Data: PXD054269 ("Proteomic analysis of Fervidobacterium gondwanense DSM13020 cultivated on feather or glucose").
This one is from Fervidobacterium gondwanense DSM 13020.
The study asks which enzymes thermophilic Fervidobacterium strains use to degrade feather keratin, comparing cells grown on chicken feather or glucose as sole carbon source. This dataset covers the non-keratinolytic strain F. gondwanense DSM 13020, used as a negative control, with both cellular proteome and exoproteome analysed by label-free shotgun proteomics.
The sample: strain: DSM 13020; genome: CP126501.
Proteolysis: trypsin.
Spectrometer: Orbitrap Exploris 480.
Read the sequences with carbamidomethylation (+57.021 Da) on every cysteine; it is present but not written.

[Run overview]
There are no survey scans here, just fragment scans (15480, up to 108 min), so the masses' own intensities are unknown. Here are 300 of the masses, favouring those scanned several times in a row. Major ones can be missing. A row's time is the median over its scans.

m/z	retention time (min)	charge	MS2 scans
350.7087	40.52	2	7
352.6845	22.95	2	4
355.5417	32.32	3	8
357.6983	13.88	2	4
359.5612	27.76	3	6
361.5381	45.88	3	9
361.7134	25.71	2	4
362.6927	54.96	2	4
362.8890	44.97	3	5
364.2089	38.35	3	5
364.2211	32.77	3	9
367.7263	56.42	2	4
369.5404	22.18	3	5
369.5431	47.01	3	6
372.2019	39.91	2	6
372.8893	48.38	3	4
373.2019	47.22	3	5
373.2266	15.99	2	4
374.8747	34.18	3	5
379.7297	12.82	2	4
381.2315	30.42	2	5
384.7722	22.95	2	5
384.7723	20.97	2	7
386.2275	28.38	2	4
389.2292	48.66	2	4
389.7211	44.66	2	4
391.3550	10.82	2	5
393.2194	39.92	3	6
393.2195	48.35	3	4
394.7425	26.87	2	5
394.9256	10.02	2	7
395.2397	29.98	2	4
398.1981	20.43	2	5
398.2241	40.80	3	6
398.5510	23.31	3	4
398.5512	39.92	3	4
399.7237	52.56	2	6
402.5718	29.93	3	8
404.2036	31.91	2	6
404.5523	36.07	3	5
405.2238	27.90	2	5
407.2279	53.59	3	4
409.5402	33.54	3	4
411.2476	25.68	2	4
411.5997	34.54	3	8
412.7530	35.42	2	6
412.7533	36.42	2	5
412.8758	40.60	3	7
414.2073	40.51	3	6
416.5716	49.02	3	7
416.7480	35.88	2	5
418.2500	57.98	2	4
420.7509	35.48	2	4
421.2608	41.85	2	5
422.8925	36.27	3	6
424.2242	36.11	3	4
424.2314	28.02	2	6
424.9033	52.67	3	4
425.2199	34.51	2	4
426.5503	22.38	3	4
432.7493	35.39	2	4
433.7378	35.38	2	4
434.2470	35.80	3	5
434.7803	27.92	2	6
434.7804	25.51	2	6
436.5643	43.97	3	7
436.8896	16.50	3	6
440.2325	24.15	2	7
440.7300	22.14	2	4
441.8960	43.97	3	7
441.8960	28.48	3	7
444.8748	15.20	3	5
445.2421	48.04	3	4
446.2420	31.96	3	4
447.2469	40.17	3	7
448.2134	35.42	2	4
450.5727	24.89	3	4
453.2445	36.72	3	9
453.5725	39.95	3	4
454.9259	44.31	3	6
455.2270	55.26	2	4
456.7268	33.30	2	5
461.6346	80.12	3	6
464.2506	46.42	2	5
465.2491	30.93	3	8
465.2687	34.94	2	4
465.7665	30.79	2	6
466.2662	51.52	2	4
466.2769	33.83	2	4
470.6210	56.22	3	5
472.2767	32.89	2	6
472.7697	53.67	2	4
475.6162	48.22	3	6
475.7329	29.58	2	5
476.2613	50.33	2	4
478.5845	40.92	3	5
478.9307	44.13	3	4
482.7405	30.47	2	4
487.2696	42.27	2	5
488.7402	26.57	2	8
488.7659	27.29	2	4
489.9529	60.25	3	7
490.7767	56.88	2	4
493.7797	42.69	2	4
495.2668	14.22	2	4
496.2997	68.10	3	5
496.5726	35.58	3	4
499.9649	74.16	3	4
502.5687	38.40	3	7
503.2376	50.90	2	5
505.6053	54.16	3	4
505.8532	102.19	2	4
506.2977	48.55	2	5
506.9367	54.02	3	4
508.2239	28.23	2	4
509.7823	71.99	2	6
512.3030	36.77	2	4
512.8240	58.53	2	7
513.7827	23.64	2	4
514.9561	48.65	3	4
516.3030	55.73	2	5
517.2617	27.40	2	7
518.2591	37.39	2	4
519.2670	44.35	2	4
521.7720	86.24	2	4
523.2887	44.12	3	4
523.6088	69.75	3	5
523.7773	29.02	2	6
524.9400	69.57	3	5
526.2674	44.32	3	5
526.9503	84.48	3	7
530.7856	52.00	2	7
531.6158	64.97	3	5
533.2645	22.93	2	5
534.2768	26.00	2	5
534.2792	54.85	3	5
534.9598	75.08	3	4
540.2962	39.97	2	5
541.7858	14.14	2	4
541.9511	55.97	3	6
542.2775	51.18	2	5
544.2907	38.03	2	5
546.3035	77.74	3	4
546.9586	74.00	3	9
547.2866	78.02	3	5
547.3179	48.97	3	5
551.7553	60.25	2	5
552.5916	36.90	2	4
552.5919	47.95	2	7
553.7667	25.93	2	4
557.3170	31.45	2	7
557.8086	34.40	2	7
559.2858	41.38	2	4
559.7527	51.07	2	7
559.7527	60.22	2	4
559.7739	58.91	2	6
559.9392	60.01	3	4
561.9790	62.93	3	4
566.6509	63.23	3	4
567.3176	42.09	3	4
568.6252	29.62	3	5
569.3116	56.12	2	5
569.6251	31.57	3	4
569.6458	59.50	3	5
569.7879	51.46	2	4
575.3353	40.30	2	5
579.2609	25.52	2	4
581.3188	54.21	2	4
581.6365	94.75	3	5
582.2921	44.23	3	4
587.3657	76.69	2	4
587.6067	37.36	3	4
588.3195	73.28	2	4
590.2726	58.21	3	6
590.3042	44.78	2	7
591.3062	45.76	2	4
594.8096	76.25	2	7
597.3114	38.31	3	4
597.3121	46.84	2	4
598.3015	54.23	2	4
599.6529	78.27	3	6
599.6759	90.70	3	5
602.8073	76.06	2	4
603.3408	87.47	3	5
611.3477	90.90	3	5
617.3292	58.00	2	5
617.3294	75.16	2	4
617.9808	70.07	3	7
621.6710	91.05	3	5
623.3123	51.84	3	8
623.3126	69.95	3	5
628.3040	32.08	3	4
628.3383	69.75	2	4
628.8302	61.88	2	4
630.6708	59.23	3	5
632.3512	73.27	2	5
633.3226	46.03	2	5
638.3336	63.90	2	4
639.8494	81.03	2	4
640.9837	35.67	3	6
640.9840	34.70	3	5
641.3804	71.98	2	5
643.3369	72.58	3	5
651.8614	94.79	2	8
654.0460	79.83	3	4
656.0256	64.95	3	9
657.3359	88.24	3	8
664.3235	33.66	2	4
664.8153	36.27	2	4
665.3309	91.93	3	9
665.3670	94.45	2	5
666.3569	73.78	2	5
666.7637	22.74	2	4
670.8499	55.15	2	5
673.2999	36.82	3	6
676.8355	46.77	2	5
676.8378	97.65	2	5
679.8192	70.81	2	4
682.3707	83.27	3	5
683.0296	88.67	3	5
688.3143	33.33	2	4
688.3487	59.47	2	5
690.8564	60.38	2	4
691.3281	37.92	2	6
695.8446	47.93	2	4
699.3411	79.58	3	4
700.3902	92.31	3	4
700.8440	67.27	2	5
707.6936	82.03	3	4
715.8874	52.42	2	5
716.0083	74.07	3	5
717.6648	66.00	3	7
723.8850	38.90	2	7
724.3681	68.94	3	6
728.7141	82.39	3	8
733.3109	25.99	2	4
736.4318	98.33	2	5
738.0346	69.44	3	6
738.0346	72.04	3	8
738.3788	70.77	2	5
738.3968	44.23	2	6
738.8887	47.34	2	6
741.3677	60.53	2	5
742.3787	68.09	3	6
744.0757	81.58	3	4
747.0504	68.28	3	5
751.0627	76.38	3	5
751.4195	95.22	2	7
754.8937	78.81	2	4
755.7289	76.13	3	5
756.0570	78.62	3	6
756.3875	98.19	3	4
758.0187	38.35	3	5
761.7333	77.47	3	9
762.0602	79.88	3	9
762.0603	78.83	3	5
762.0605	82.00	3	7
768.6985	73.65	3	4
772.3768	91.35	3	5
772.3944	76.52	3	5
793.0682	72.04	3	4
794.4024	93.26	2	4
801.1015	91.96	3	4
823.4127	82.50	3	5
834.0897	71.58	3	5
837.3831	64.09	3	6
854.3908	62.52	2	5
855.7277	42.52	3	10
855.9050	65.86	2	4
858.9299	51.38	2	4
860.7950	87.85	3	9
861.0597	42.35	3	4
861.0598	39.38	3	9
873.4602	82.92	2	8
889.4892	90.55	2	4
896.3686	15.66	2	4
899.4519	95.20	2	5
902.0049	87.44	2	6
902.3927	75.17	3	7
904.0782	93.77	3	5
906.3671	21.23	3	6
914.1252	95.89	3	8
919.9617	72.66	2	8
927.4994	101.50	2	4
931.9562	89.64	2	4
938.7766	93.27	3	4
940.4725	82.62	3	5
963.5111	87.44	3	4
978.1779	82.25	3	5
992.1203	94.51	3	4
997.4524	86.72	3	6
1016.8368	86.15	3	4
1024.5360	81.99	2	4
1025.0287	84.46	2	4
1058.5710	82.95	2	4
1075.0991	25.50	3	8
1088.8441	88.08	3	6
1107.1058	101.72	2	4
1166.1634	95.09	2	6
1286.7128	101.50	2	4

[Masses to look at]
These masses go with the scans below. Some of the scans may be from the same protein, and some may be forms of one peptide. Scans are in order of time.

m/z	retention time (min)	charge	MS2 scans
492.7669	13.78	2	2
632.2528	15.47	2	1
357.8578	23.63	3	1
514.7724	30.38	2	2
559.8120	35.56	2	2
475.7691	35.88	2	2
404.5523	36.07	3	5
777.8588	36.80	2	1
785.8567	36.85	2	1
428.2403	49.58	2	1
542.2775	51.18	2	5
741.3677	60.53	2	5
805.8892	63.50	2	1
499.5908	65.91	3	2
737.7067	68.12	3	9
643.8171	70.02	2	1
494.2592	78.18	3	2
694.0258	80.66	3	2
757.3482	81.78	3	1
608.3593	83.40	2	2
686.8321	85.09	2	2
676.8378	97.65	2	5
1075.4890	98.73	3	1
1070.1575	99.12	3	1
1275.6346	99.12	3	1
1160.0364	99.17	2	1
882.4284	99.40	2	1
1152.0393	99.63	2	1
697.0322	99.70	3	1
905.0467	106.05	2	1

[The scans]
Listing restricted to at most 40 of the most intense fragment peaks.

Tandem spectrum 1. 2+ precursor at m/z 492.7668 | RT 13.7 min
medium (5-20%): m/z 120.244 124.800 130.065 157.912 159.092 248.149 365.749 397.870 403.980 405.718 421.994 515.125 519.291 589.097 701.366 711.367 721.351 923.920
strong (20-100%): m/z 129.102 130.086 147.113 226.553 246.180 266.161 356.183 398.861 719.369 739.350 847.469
Ions assigned:
y1 +K	147.113
y2 +V	246.180
y4 +SW	519.291
y6 +AE	719.369
y7 +K	847.469
b2 +HK	266.161
b6	739.350
y1-H2O	129.102
y1-NH3	130.086
y6-H2O	701.366
b2-H2O	248.149
W immonium	159.092
Interpretation: HKAESWVK
Conf.: high

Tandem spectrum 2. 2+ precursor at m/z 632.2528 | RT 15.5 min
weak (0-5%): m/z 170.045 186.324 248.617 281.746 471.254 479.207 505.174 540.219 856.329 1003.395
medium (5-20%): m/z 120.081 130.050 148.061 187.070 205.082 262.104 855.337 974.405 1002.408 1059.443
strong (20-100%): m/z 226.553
Ions assigned: none made
Interpretation: not identified

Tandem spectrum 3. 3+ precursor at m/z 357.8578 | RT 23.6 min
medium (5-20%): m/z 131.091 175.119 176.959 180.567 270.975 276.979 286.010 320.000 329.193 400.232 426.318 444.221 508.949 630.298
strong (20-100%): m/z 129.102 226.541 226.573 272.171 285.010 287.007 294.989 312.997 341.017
Ions assigned:
y1 +R	175.119
y2 +P	272.171
y3 +G	329.193
y4 +D	444.221
y5 +W	630.298
Interpretation: IAEKWDGPR
Conf.: high

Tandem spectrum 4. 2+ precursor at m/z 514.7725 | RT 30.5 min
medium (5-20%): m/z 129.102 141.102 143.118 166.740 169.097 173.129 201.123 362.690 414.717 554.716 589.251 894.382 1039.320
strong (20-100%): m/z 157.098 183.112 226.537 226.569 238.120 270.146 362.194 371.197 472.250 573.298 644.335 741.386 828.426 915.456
Ions assigned:
y4	472.250
y5 +T	573.298
y6 +A	644.335
y7 +P	741.386
y7²⁺	371.197
y8 +S	828.426
y8²⁺	414.717
y9 +S	915.456
b2 +LS	201.123
y7-H2O²⁺	362.194
b2-H2O	183.112
b3-H2O	270.146
a2	173.129
int(PA-CO)	141.102
int(PA)	169.097
Interpretation: LSSPATLN[Ammonia-loss]SR
Conf.: medium

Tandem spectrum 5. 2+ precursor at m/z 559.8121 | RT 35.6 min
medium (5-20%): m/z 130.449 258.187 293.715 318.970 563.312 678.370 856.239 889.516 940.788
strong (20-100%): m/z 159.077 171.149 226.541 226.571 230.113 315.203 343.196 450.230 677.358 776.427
Ions assigned:
y4	450.230
y5 +I	563.312
y6 +N	677.358
y7 +V	776.427
y8 +I	889.516
b2 +TG	159.077
b3 +A	230.113
b4 +I	343.196
a4	315.203
Interpretation: TGAIVNISSTR
Conf.: high

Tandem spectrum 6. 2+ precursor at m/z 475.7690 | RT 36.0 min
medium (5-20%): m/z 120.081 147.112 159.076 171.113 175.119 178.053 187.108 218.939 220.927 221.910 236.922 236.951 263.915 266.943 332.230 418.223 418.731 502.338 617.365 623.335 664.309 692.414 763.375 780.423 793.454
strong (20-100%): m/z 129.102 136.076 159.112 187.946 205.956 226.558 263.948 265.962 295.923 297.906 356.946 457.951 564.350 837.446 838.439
Ions assigned:
y1 +K	147.112
y3 +GK	332.230
y5 +AV	502.338
y6 +D	617.365
y7 +Y	780.423
y8 +G	837.446
b2 +IG	171.113
y1-H2O	129.102
Y immonium	136.076
Interpretation: IGYDAVGKK
Conf.: high

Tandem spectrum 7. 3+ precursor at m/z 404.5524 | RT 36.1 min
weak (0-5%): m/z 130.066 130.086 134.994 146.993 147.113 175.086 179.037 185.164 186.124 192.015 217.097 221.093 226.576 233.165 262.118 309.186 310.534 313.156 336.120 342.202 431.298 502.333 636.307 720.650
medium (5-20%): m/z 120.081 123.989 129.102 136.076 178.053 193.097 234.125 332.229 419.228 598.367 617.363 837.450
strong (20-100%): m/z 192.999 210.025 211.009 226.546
Against scan 6, the neutral mass is about 261.11 Da heavier. Shared peaks include that scan's y1, y3, y5, y6 and y8.
Ions assigned:
y1 +K	147.113
y3 +GK	332.229
y4 +V	431.298
y5 +A	502.333
y6 +D	617.363
y6²⁺	309.186
y8 +GY	837.450
y8²⁺	419.228
b2 +NF	262.118
y1-H2O	129.102
y1-NH3	130.086
a2	234.125
int(GYD)	336.120
F immonium	120.081
Y immonium	136.076
Interpretation: NFIGYDAVGKK
Conf.: high

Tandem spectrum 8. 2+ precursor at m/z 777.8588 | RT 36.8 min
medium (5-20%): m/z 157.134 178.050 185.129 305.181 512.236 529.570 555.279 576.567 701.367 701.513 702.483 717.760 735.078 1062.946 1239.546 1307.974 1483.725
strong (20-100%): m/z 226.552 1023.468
Ions assigned:
y3 +ASK	305.181
y5 +YS	555.279
y10	1023.468
y10²⁺	512.236
y12 +SE	1239.546
b2 +AL	185.129
a2	157.134
Interpretation: ALMSEPGNEAYSASK
Conf.: fairly high

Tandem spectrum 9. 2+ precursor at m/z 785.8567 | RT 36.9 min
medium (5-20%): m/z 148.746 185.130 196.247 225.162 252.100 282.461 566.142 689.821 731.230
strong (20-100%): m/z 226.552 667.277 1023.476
Ions assigned:
y10	1023.476
b2 +AL	185.130
Interpretation: ALM[Oxidation]SEPGNEAYSASK
Conf.: low

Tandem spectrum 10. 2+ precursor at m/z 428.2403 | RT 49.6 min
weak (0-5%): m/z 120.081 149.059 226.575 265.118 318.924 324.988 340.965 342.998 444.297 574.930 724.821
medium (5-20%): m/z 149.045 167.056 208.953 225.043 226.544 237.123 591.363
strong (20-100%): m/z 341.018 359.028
Ions assigned:
y4	444.297
y5 +F	591.363
b2 +TY	265.118
a2	237.123
F immonium	120.081
Interpretation: TYFVGIR
Conf.: fairly high

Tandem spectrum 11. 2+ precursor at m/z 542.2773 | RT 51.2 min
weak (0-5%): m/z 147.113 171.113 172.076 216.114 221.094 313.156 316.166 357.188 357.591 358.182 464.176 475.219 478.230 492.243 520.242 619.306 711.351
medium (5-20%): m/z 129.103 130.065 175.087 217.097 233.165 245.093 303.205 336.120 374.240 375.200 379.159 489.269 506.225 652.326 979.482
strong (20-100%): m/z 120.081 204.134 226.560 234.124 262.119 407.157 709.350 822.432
Against scan 7, the neutral mass is about 128.10 Da lighter. Shared peaks include that scan's b2 and y1. Moved by the same mass: that scan's y3 to 204.134 (y2 here), y4 to 303.205 (y3 here), y5 to 374.240 (y4 here), y6 to 489.269 (y5 here), y8 to 709.350 (y7 here).
Ions assigned:
y1 +K	147.113
y2 +G	204.134
y3 +V	303.205
y4 +A	374.240
y5 +D	489.269
y6 +Y	652.326
y7 +G	709.350
y8 +I	822.432
b2 +NF	262.119
b3 +I	375.200
y1-H2O	129.103
b2-NH3	245.093
b3-H2O	357.188
b3-NH3	358.182
a2	234.124
int(IG)	171.113
int(GY)	221.094
int(GYD)	336.120
int(GYDA)	407.157
F immonium	120.081
Interpretation: NFIGYDAVGK
Conf.: high

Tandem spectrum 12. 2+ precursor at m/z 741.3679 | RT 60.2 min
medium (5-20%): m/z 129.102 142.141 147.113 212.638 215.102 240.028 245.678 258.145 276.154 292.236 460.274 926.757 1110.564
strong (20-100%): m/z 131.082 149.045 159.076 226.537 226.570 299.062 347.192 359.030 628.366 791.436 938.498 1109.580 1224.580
Ions assigned:
y1 +K	147.113
y2 +E	276.154
y3 +A	347.192
y4 +I	460.274
y6 +PA	628.366
y7 +Y	791.436
y8 +F	938.498
y11 +DGN	1224.580
b2 +SA	159.076
b3 +V	258.145
y1-H2O	129.102
a2	131.082
int(VD)	215.102
Interpretation: SAVDGNFYPAIAEK
Conf.: high

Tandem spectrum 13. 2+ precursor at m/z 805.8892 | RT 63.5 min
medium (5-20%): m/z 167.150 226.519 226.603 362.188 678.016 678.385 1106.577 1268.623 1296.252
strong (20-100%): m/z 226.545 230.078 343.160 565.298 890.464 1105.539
Ions assigned:
y5	565.298
y6 +I	678.385
y8 +PD	890.464
y10 +TN	1105.539
y11 +Y	1268.623
b2 +ND	230.078
b3 +I	343.160
Interpretation: NDIYTNPDIPSSFK
Conf.: fairly high

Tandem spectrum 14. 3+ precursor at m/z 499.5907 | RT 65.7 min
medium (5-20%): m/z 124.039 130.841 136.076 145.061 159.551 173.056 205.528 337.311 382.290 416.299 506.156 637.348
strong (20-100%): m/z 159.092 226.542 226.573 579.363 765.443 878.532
Ions assigned:
y3 +IRK	416.299
y4 +Y	579.363
y5 +W	765.443
y6 +I	878.532
b2 +DG	173.056
b5 +GM[Oxidation]E	506.156
a2	145.061
Y immonium	136.076
W immonium	159.092
Interpretation: DGGM[Oxidation]EIIWYIRK
Conf.: high

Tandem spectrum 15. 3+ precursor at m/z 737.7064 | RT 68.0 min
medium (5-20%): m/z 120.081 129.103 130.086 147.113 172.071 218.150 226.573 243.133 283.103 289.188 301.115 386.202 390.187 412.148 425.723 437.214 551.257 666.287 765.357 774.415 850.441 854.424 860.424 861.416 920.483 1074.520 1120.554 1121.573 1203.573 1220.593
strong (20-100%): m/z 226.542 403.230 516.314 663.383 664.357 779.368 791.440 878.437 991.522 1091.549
Ions assigned:
y1 +K	147.113
y2 +A	218.150
y3 +A	289.188
y4 +N	403.230
y5 +I	516.314
y6 +F	663.383
y7 +Q	791.440
y8 +E	920.483
y10 +GN	1091.549
y11 +E	1220.593
b4	437.214
b5 +N	551.257
b7 +ID	779.368
b7²⁺	390.187
b8 +V	878.437
b9 +L	991.522
b10 +E	1120.554
y1-H2O	129.103
y1-NH3	130.086
y4-NH3	386.202
y7-NH3	774.415
y10-NH3	1074.520
y11-NH3	1203.573
b8-H2O	860.424
b8-NH3	861.416
a8	850.441
int(GN)	172.071
int(LE)	243.133
int(EGN-H2O)	283.103
int(EGN)	301.115
F immonium	120.081
Interpretation: LGEHNIDVLEGNEQFINAAK
Conf.: high

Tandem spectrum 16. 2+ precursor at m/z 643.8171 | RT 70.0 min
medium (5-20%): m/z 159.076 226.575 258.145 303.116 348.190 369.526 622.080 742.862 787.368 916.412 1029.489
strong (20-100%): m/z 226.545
Ions assigned:
y3 +NSK	348.190
y6 +YFE	787.368
y7 +E	916.412
y8 +L	1029.489
b2 +TG	159.076
b3 +V	258.145
Interpretation: TGVLEYFENSK
Conf.: high

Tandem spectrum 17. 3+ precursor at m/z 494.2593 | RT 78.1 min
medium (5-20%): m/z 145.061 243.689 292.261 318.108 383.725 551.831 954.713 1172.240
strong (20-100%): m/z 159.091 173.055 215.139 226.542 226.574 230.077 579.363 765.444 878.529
Relative to scan 14, this peptide measures about 15.99 Da lighter. The peaks in common include that scan's b2, y4, y5 and y6.
Ions assigned:
y4	579.363
y5 +W	765.444
y6 +I	878.529
b2 +DG	173.055
b3 +G	230.077
y8-H2O²⁺	551.831
a2	145.061
W immonium	159.091
Interpretation: DGGMEIIWYIRK
Conf.: fairly high

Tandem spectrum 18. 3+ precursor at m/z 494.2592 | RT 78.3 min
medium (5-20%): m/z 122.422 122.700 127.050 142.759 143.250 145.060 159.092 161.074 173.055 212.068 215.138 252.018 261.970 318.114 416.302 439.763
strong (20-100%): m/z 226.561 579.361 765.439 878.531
Same precursor as scan 17 and at about the same time. The peaks in common include scan 17's b2, y4, y5 and y6.
Ions assigned:
y3 +IRK	416.302
y4 +Y	579.361
y5 +W	765.439
y6 +I	878.531
y6²⁺	439.763
b2 +DG	173.055
b3-H2O	212.068
a2	145.060
int(GME)	318.114
W immonium	159.092
Interpretation: DGGMEIIWYIRK
Conf.: fairly high

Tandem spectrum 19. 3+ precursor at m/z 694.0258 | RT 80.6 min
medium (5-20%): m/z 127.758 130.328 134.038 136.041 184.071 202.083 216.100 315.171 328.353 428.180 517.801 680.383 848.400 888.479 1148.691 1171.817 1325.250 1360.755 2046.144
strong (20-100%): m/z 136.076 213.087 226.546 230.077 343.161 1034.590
Relative to scan 13, this peptide measures about 469.29 Da heavier. The peaks in common include that scan's b2 and b3. Moved by the same mass: that scan's y5 to 1034.590 (y9 here).
Ions assigned:
y9	1034.590
y9²⁺	517.801
y12²⁺ +PDI	680.383
b2 +ND	230.077
b3 +I	343.161
a2	202.083
a3	315.171
int(PD)	213.087
int(TN)	216.100
int(TNPD)	428.180
Y immonium	136.076
Interpretation: NDIYTNPDIPSSFKDILK
Conf.: low

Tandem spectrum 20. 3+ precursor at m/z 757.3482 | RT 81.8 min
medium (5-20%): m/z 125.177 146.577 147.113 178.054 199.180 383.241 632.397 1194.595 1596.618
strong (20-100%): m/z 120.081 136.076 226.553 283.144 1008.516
Ions assigned:
y1 +K	147.113
y3 +HV	383.241
y8	1008.516
y10 +SV	1194.595
a2	283.144
F immonium	120.081
Y immonium	136.076
Interpretation: FYGDVSDEYSVSDFYLHVK
Conf.: low

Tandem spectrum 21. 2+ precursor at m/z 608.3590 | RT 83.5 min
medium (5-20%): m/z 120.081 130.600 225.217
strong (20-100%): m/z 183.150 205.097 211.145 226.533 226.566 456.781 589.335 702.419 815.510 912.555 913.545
Ions assigned:
y5	589.335
y6 +I	702.419
y7 +L	815.510
y8 +P	912.555
y8²⁺	456.781
b2 +FG	205.097
int(PL-CO)	183.150
int(PL)	211.145
F immonium	120.081
Interpretation: FGVPLILETAR
Conf.: high

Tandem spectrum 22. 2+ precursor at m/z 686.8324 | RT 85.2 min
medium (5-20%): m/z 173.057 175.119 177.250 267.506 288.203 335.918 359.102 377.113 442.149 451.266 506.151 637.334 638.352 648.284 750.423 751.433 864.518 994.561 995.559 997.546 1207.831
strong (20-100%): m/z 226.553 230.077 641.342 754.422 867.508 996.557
Relative to scan 14, the neutral mass is about 124.10 Da lighter. The peaks in common include scan 14's b2 and b5. Shifted by that mass: that scan's y5 to 641.342 (y4 here), y6 to 754.422 (y5 here).
Ions assigned:
y1 +R	175.119
y2 +I	288.203
y3 +Y	451.266
y4 +W[Trp->Kynurenin]	641.342
y5 +I	754.422
y6 +I	867.508
y7 +E	996.557
b2 +DG	173.057
b3 +G	230.077
b4 +M[Oxidation]	377.113
b5 +E	506.151
b4-H2O	359.102
Interpretation: DGGM[Oxidation]EIIW[Trp->Kynurenin]YIR
Conf.: fairly high

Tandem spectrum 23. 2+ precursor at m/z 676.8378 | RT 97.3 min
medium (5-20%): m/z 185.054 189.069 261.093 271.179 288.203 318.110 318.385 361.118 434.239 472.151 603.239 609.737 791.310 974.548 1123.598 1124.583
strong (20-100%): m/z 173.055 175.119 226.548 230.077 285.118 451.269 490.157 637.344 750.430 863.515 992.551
Relative to scan 18, this peptide measures about 128.09 Da lighter. Shared peaks include scan 18's b2. Moved by the same mass: that scan's y3 to 288.203 (y2 here), y4 to 451.269 (y3 here), y5 to 637.344 (y4 here), y6 to 750.430 (y5 here).
Ions assigned:
y1 +R	175.119
y2 +I	288.203
y3 +Y	451.269
y4 +W	637.344
y5 +I	750.430
y6 +I	863.515
y7 +E	992.551
y8 +M	1123.598
b2 +DG	173.055
b3 +G	230.077
b4 +M	361.118
b5 +E	490.157
b6 +I	603.239
y2-NH3	271.179
y3-NH3	434.239
y7-H2O	974.548
b5-H2O	472.151
int(GM)	189.069
int(GME)	318.110
Interpretation: DGGMEIIWYIR
Conf.: high

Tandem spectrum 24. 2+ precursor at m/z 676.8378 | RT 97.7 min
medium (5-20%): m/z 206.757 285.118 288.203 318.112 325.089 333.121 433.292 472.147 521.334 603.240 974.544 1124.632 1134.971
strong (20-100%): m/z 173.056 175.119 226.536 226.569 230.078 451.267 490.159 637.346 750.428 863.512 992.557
The same precursor as scan 23 and at about the same time. Shared peaks include scan 23's b6, y1, y2, y3, y4, y5, y6 and y7.
Ions assigned:
y1 +R	175.119
y2 +I	288.203
y3 +Y	451.267
y4 +W	637.346
y5 +I	750.428
y6 +I	863.512
y7 +E	992.557
b2 +DG	173.056
b3 +G	230.078
b5 +ME	490.159
b6 +I	603.240
y7-H2O	974.544
b5-H2O	472.147
int(GME)	318.112
Interpretation: DGGMEIIWYIR
Conf.: high

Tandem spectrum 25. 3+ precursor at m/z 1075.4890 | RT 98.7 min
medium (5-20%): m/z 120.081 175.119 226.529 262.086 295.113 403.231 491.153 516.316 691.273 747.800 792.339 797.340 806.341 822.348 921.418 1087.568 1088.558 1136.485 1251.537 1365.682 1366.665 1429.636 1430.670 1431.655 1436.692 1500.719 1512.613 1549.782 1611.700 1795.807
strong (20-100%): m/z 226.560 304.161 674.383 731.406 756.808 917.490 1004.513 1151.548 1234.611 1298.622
Ions assigned:
y1 +R	175.119
y2 +E	304.161
y3 +V	403.231
y4 +L	516.316
y6 +GT	674.383
y7 +G	731.406
y8 +W	917.490
y9 +S	1004.513
y10 +M[Oxidation]	1151.548
y11 +F	1298.622
y13 +AM	1500.719
b2 +TC	262.086
b4 +ND	491.153
b6 +TV	691.273
b10	1136.485
b14	1512.613
b14²⁺	756.808
b15 +V	1611.700
b15²⁺	806.341
b17 +IA	1795.807
y13-CH4SO	1436.692
y14-CH4SO	1549.782
b14-H2O²⁺	747.800
b15-H2O²⁺	797.340
int(FM[Oxidation])	295.113
F immonium	120.081
Interpretation: TCNDTVSKETSSSDVIAMFM[Oxidation]SWGGTLVER
Conf.: high

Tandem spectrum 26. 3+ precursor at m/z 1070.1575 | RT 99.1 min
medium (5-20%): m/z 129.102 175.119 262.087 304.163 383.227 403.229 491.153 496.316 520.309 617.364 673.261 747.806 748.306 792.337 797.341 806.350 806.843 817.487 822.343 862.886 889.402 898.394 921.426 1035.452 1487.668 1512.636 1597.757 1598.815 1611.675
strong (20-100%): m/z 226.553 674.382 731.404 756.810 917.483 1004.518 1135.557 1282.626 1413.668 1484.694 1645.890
Relative to scan 25, this peptide measures about 15.99 Da lighter. The peaks in common include that scan's b15²⁺, y1, y2, y3, y6, y7, y8 and y9. Moved by the same mass: scan 25's y10 to 1135.557, y11 to 1282.626, y13 to 1484.694.
Ions assigned:
y1 +R	175.119
y2 +E	304.163
y3 +V	403.229
y5 +TL	617.364
y6 +G	674.382
y7 +G	731.404
y8 +W	917.483
y9 +S	1004.518
y10 +M	1135.557
y11 +F	1282.626
y12 +M	1413.668
y13 +A	1484.694
y14 +I	1597.757
b2 +TC	262.087
b4 +ND	491.153
b9	1035.452
b14	1512.636
b14²⁺	756.810
b15 +V	1611.675
b15²⁺	806.350
b16²⁺ +I	862.886
b17²⁺ +A	898.394
b6-H2O	673.261
b14-H2O²⁺	747.806
b14-NH3²⁺	748.306
b15-H2O²⁺	797.341
b17-H2O²⁺	889.402
Interpretation: TCNDTVSKETSSSDVIAMFMSWGGTLVER
Conf.: high
Likely also present: IPTALPEGLLGFDPSLPLYK [z=2] - b4 383.227, b5 496.316, y7 817.487, y15 1645.890

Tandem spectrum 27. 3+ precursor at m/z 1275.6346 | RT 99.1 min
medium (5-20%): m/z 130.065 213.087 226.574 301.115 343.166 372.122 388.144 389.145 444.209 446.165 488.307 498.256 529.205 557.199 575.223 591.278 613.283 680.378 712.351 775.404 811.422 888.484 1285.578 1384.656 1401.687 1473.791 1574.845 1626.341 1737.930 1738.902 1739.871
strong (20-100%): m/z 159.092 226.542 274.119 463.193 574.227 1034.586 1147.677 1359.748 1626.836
Ions assigned:
y4	488.307
y9	1034.586
y10 +I	1147.677
y12 +PD	1359.748
y12²⁺	680.378
y13 +N	1473.791
y14 +T	1574.845
y15 +Y	1737.930
y29²⁺	1626.341
b2 +WS	274.119
b3 +D	389.145
b4 +G	446.165
b5 +Q	574.227
b12	1285.578
b13 +V	1384.656
b5-NH3	557.199
int(PD)	213.087
int(DGQ)	301.115
int(SDGQ)	388.144
int(TLND)	444.209
int(PLTAD)	498.256
int(PLTADD)	613.283
W immonium	159.092
y29²⁺ isotope	1626.836
Interpretation: WSDGQPLTADDVVFTLNDIYTNPDIPSSFKDILK
Conf.: fairly high

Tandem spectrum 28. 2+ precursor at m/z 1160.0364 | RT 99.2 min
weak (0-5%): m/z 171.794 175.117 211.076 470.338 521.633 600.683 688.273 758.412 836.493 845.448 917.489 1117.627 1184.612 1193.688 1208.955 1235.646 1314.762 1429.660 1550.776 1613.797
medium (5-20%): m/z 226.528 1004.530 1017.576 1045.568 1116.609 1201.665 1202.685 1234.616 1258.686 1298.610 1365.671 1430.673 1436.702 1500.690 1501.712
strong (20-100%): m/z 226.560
Against scan 25, this peptide measures about 905.39 Da lighter. Shared peaks include scan 25's y1, y8, y9, y11 and y13.
Ions assigned:
y1 +R	175.117
y8	917.489
y9 +S	1004.530
y11 +FM[Oxidation]	1298.610
y12 +M	1429.660
y13 +A	1500.690
y14 +I	1613.797
y11-CH4SO	1234.616
y13-CH4SO	1436.702
b7-H2O	688.273
y12 isotope	1430.673
Interpretation: ETSSSDVIAMFM[Oxidation]SWGGTLVER
Conf.: fairly high
Close rivals: ETSSSDVIAM[Oxidation]FMSWGGTLVER (very low)
The site of the modification is ambiguous.

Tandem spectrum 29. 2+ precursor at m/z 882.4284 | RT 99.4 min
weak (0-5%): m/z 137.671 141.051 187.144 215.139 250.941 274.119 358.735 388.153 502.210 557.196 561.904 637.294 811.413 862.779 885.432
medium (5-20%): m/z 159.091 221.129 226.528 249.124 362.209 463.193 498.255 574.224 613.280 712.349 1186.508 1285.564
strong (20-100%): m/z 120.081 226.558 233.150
Against scan 27, the neutral mass is about 2061.04 Da lighter. Shared peaks include that scan's b2, b5 and b12.
Ions assigned:
y2 +TL	233.150
b2 +WS	274.119
b5 +DGQ	574.224
b11	1186.508
b12 +V	1285.564
y2-H2O	215.139
y3-H2O	362.209
b5-NH3	557.196
int(PLTAD)	498.255
int(PLTADD)	613.280
F immonium	120.081
W immonium	159.091
Interpretation: WSDGQPLTADDVVFTL
Conf.: fairly high

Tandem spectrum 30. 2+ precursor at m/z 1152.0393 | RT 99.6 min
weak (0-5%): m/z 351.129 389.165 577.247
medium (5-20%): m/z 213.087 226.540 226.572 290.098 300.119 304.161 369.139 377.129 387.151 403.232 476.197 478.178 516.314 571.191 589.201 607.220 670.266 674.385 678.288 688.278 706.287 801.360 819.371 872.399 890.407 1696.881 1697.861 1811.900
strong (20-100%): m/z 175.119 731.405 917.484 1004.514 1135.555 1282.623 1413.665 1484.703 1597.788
Compared with scan 28, the neutral mass is about 15.99 Da lighter. Shared peaks include that scan's y1, y8 and y9. Shifted by that mass: that scan's y11 to 1282.623, y12 to 1413.665, y13 to 1484.703, y14 to 1597.788.
Ions assigned:
y1 +R	175.119
y2 +E	304.161
y3 +V	403.232
y4 +L	516.314
y6 +GT	674.385
y7 +G	731.405
y8 +W	917.484
y9 +S	1004.514
y10 +M	1135.555
y11 +F	1282.623
y12 +M	1413.665
y13 +A	1484.703
y14 +I	1597.788
b6	607.220
b7 +V	706.287
b8 +I	819.371
b9 +A	890.407
b2-H2O	213.087
b3-H2O	300.119
b4-H2O	387.151
b7-H2O	688.278
b8-H2O	801.360
b9-H2O	872.399
int(SSD)	290.098
int(SSSD)	377.129
int(SSDV)	389.165
Interpretation: ETSSSDVIAMFMSWGGTLVER
Conf.: high

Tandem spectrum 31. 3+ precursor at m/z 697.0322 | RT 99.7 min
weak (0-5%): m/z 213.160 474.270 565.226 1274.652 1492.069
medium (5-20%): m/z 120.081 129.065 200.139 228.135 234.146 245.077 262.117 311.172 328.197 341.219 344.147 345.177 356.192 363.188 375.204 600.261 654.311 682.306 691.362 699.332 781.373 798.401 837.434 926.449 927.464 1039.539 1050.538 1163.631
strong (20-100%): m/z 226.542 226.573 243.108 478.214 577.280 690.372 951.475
Ions assigned:
y2 +SK	234.146
y3 +E	363.188
y4 +D	478.214
y5 +V	577.280
y6 +L	690.372
y7 +F	837.434
y8 +N	951.475
y9 +V	1050.538
y10 +L	1163.631
b2 +AG	129.065
b3 +N	243.108
b4 +I	356.192
b6 +ED	600.261
b7 +V	699.332
b8 +V	798.401
b9 +Q	926.449
b10 +L	1039.539
y3-H2O	345.177
y11-NH3	1274.652
b7-NH3	682.306
b8-NH3	781.373
a4	328.197
precursor-NH3³⁺	691.362
int(NI-CO)	200.139
int(LV)	213.160
int(NI)	228.135
int(ED)	245.077
int(NF)	262.117
int(VQL)	341.219
int(EDV)	344.147
int(NFL)	375.204
int(LVNF)	474.270
F immonium	120.081
Interpretation: AGNIEDVVQLVNFLVDESK
Conf.: high

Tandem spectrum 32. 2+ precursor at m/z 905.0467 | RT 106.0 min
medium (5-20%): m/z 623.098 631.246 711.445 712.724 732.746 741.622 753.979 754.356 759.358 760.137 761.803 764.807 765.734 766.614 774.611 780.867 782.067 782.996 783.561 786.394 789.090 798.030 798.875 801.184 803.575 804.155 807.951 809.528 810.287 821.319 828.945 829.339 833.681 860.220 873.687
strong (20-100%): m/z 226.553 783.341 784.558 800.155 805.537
Ions assigned: none made
Interpretation: unidentified

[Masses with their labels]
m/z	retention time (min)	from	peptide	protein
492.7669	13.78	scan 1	HKAESWVK	Peptide/nickel transport system substrate-binding protein (A0A1M7S0N2)
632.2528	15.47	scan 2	unknown	-
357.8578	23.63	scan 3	IAEKWDGPR	Peptide/nickel transport system substrate-binding protein (A0A1M7S0N2)
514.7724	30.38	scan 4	LSSPATLN[Ammonia-loss]SR (uncertain)	Trypsin (P00761) of Sus scrofa, a contaminant, if the peptide is right
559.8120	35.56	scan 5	TGAIVNISSTR	NAD(P)-dependent dehydrogenase, short-chain alcohol dehydrogenase family (A0A1M7TC34)
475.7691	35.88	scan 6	IGYDAVGKK	Peptide/nickel transport system substrate-binding protein (A0A1M7S0N2)
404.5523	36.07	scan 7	NFIGYDAVGKK	Peptide/nickel transport system substrate-binding protein (A0A1M7S0N2)
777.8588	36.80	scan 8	ALMSEPGNEAYSASK	NAD(P)-dependent dehydrogenase, short-chain alcohol dehydrogenase family (A0A1M7TC34)
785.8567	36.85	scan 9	ALM[Oxidation]SEPGNEAYSASK (uncertain)	NAD(P)-dependent dehydrogenase, short-chain alcohol dehydrogenase family (A0A1M7TC34), if the peptide is right
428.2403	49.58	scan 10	TYFVGIR	Chitobiase/beta-hexosaminidase C-terminal domain-containing protein (A0A1M7S0Q4)
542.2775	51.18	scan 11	NFIGYDAVGK	Peptide/nickel transport system substrate-binding protein (A0A1M7S0N2)
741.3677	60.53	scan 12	SAVDGNFYPAIAEK	Peptide/nickel transport system substrate-binding protein (A0A1M7S0N2)
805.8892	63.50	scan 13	NDIYTNPDIPSSFK	Peptide/nickel transport system substrate-binding protein (A0A1M7S0N2)
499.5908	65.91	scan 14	DGGM[Oxidation]EIIWYIRK	Peptide/nickel transport system substrate-binding protein (A0A1M7S0N2)
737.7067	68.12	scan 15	LGEHNIDVLEGNEQFINAAK	Trypsin (P00761) of Sus scrofa, a contaminant
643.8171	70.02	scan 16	TGVLEYFENSK	Chitobiase/beta-hexosaminidase C-terminal domain-containing protein (A0A1M7S0Q4)
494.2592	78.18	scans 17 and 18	DGGMEIIWYIRK	Peptide/nickel transport system substrate-binding protein (A0A1M7S0N2)
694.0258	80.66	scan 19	NDIYTNPDIPSSFKDILK (uncertain)	Peptide/nickel transport system substrate-binding protein (A0A1M7S0N2), if the peptide is right
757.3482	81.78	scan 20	FYGDVSDEYSVSDFYLHVK (uncertain)	NAD(P)-dependent dehydrogenase, short-chain alcohol dehydrogenase family (A0A1M7TC34), if the peptide is right
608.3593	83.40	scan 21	FGVPLILETAR	NAD(P)-dependent dehydrogenase, short-chain alcohol dehydrogenase family (A0A1M7TC34)
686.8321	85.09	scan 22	DGGM[Oxidation]EIIW[Trp->Kynurenin]YIR	Peptide/nickel transport system substrate-binding protein (A0A1M7S0N2)
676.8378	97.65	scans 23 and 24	DGGMEIIWYIR	Peptide/nickel transport system substrate-binding protein (A0A1M7S0N2)
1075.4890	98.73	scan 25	TCNDTVSKETSSSDVIAMFM[Oxidation]SWGGTLVER	Peptide/nickel transport system substrate-binding protein (A0A1M7S0N2)
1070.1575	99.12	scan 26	TCNDTVSKETSSSDVIAMFMSWGGTLVER	Peptide/nickel transport system substrate-binding protein (A0A1M7S0N2)
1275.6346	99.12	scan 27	WSDGQPLTADDVVFTLNDIYTNPDIPSSFKDILK	Peptide/nickel transport system substrate-binding protein (A0A1M7S0N2)
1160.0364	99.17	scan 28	ETSSSDVIAMFM[Oxidation]SWGGTLVER (site uncertain)	Peptide/nickel transport system substrate-binding protein (A0A1M7S0N2)
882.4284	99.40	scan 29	WSDGQPLTADDVVFTL	Peptide/nickel transport system substrate-binding protein (A0A1M7S0N2)
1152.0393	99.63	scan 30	ETSSSDVIAMFMSWGGTLVER	Peptide/nickel transport system substrate-binding protein (A0A1M7S0N2)
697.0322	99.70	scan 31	AGNIEDVVQLVNFLVDESK	NAD(P)-dependent dehydrogenase, short-chain alcohol dehydrogenase family (A0A1M7TC34)
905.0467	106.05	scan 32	unknown	-

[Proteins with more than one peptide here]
- Scans 1, 3, 6, 7, 11, 12, 13, 14, 17, 18, 22, 23, 24, 25, 26, 27, 28, 29 and 30: 13 peptides of Peptide/nickel transport system substrate-binding protein (SAMN02745226_00411, A0A1M7S0N2). These scans cover residues 20-30, 44-91, 95-106, 110-143 and 184-191 of its 577 residues. Scan 19 may belong here too.
- Scans 5, 8, 21 and 31: 4 peptides of NAD(P)-dependent dehydrogenase, short-chain alcohol dehydrogenase family (SAMN02745226_01813, A0A1M7TC34). These scans cover residues 117-153 and 201-219 of its 241 residues. Scans 9 and 20 may belong here too.
- Scans 10 and 16: 2 peptides of Chitobiase/beta-hexosaminidase C-terminal domain-containing protein (SAMN02745226_00427, A0A1M7S0Q4). These scans cover residues 122-128 and 178-188 of its 522 residues.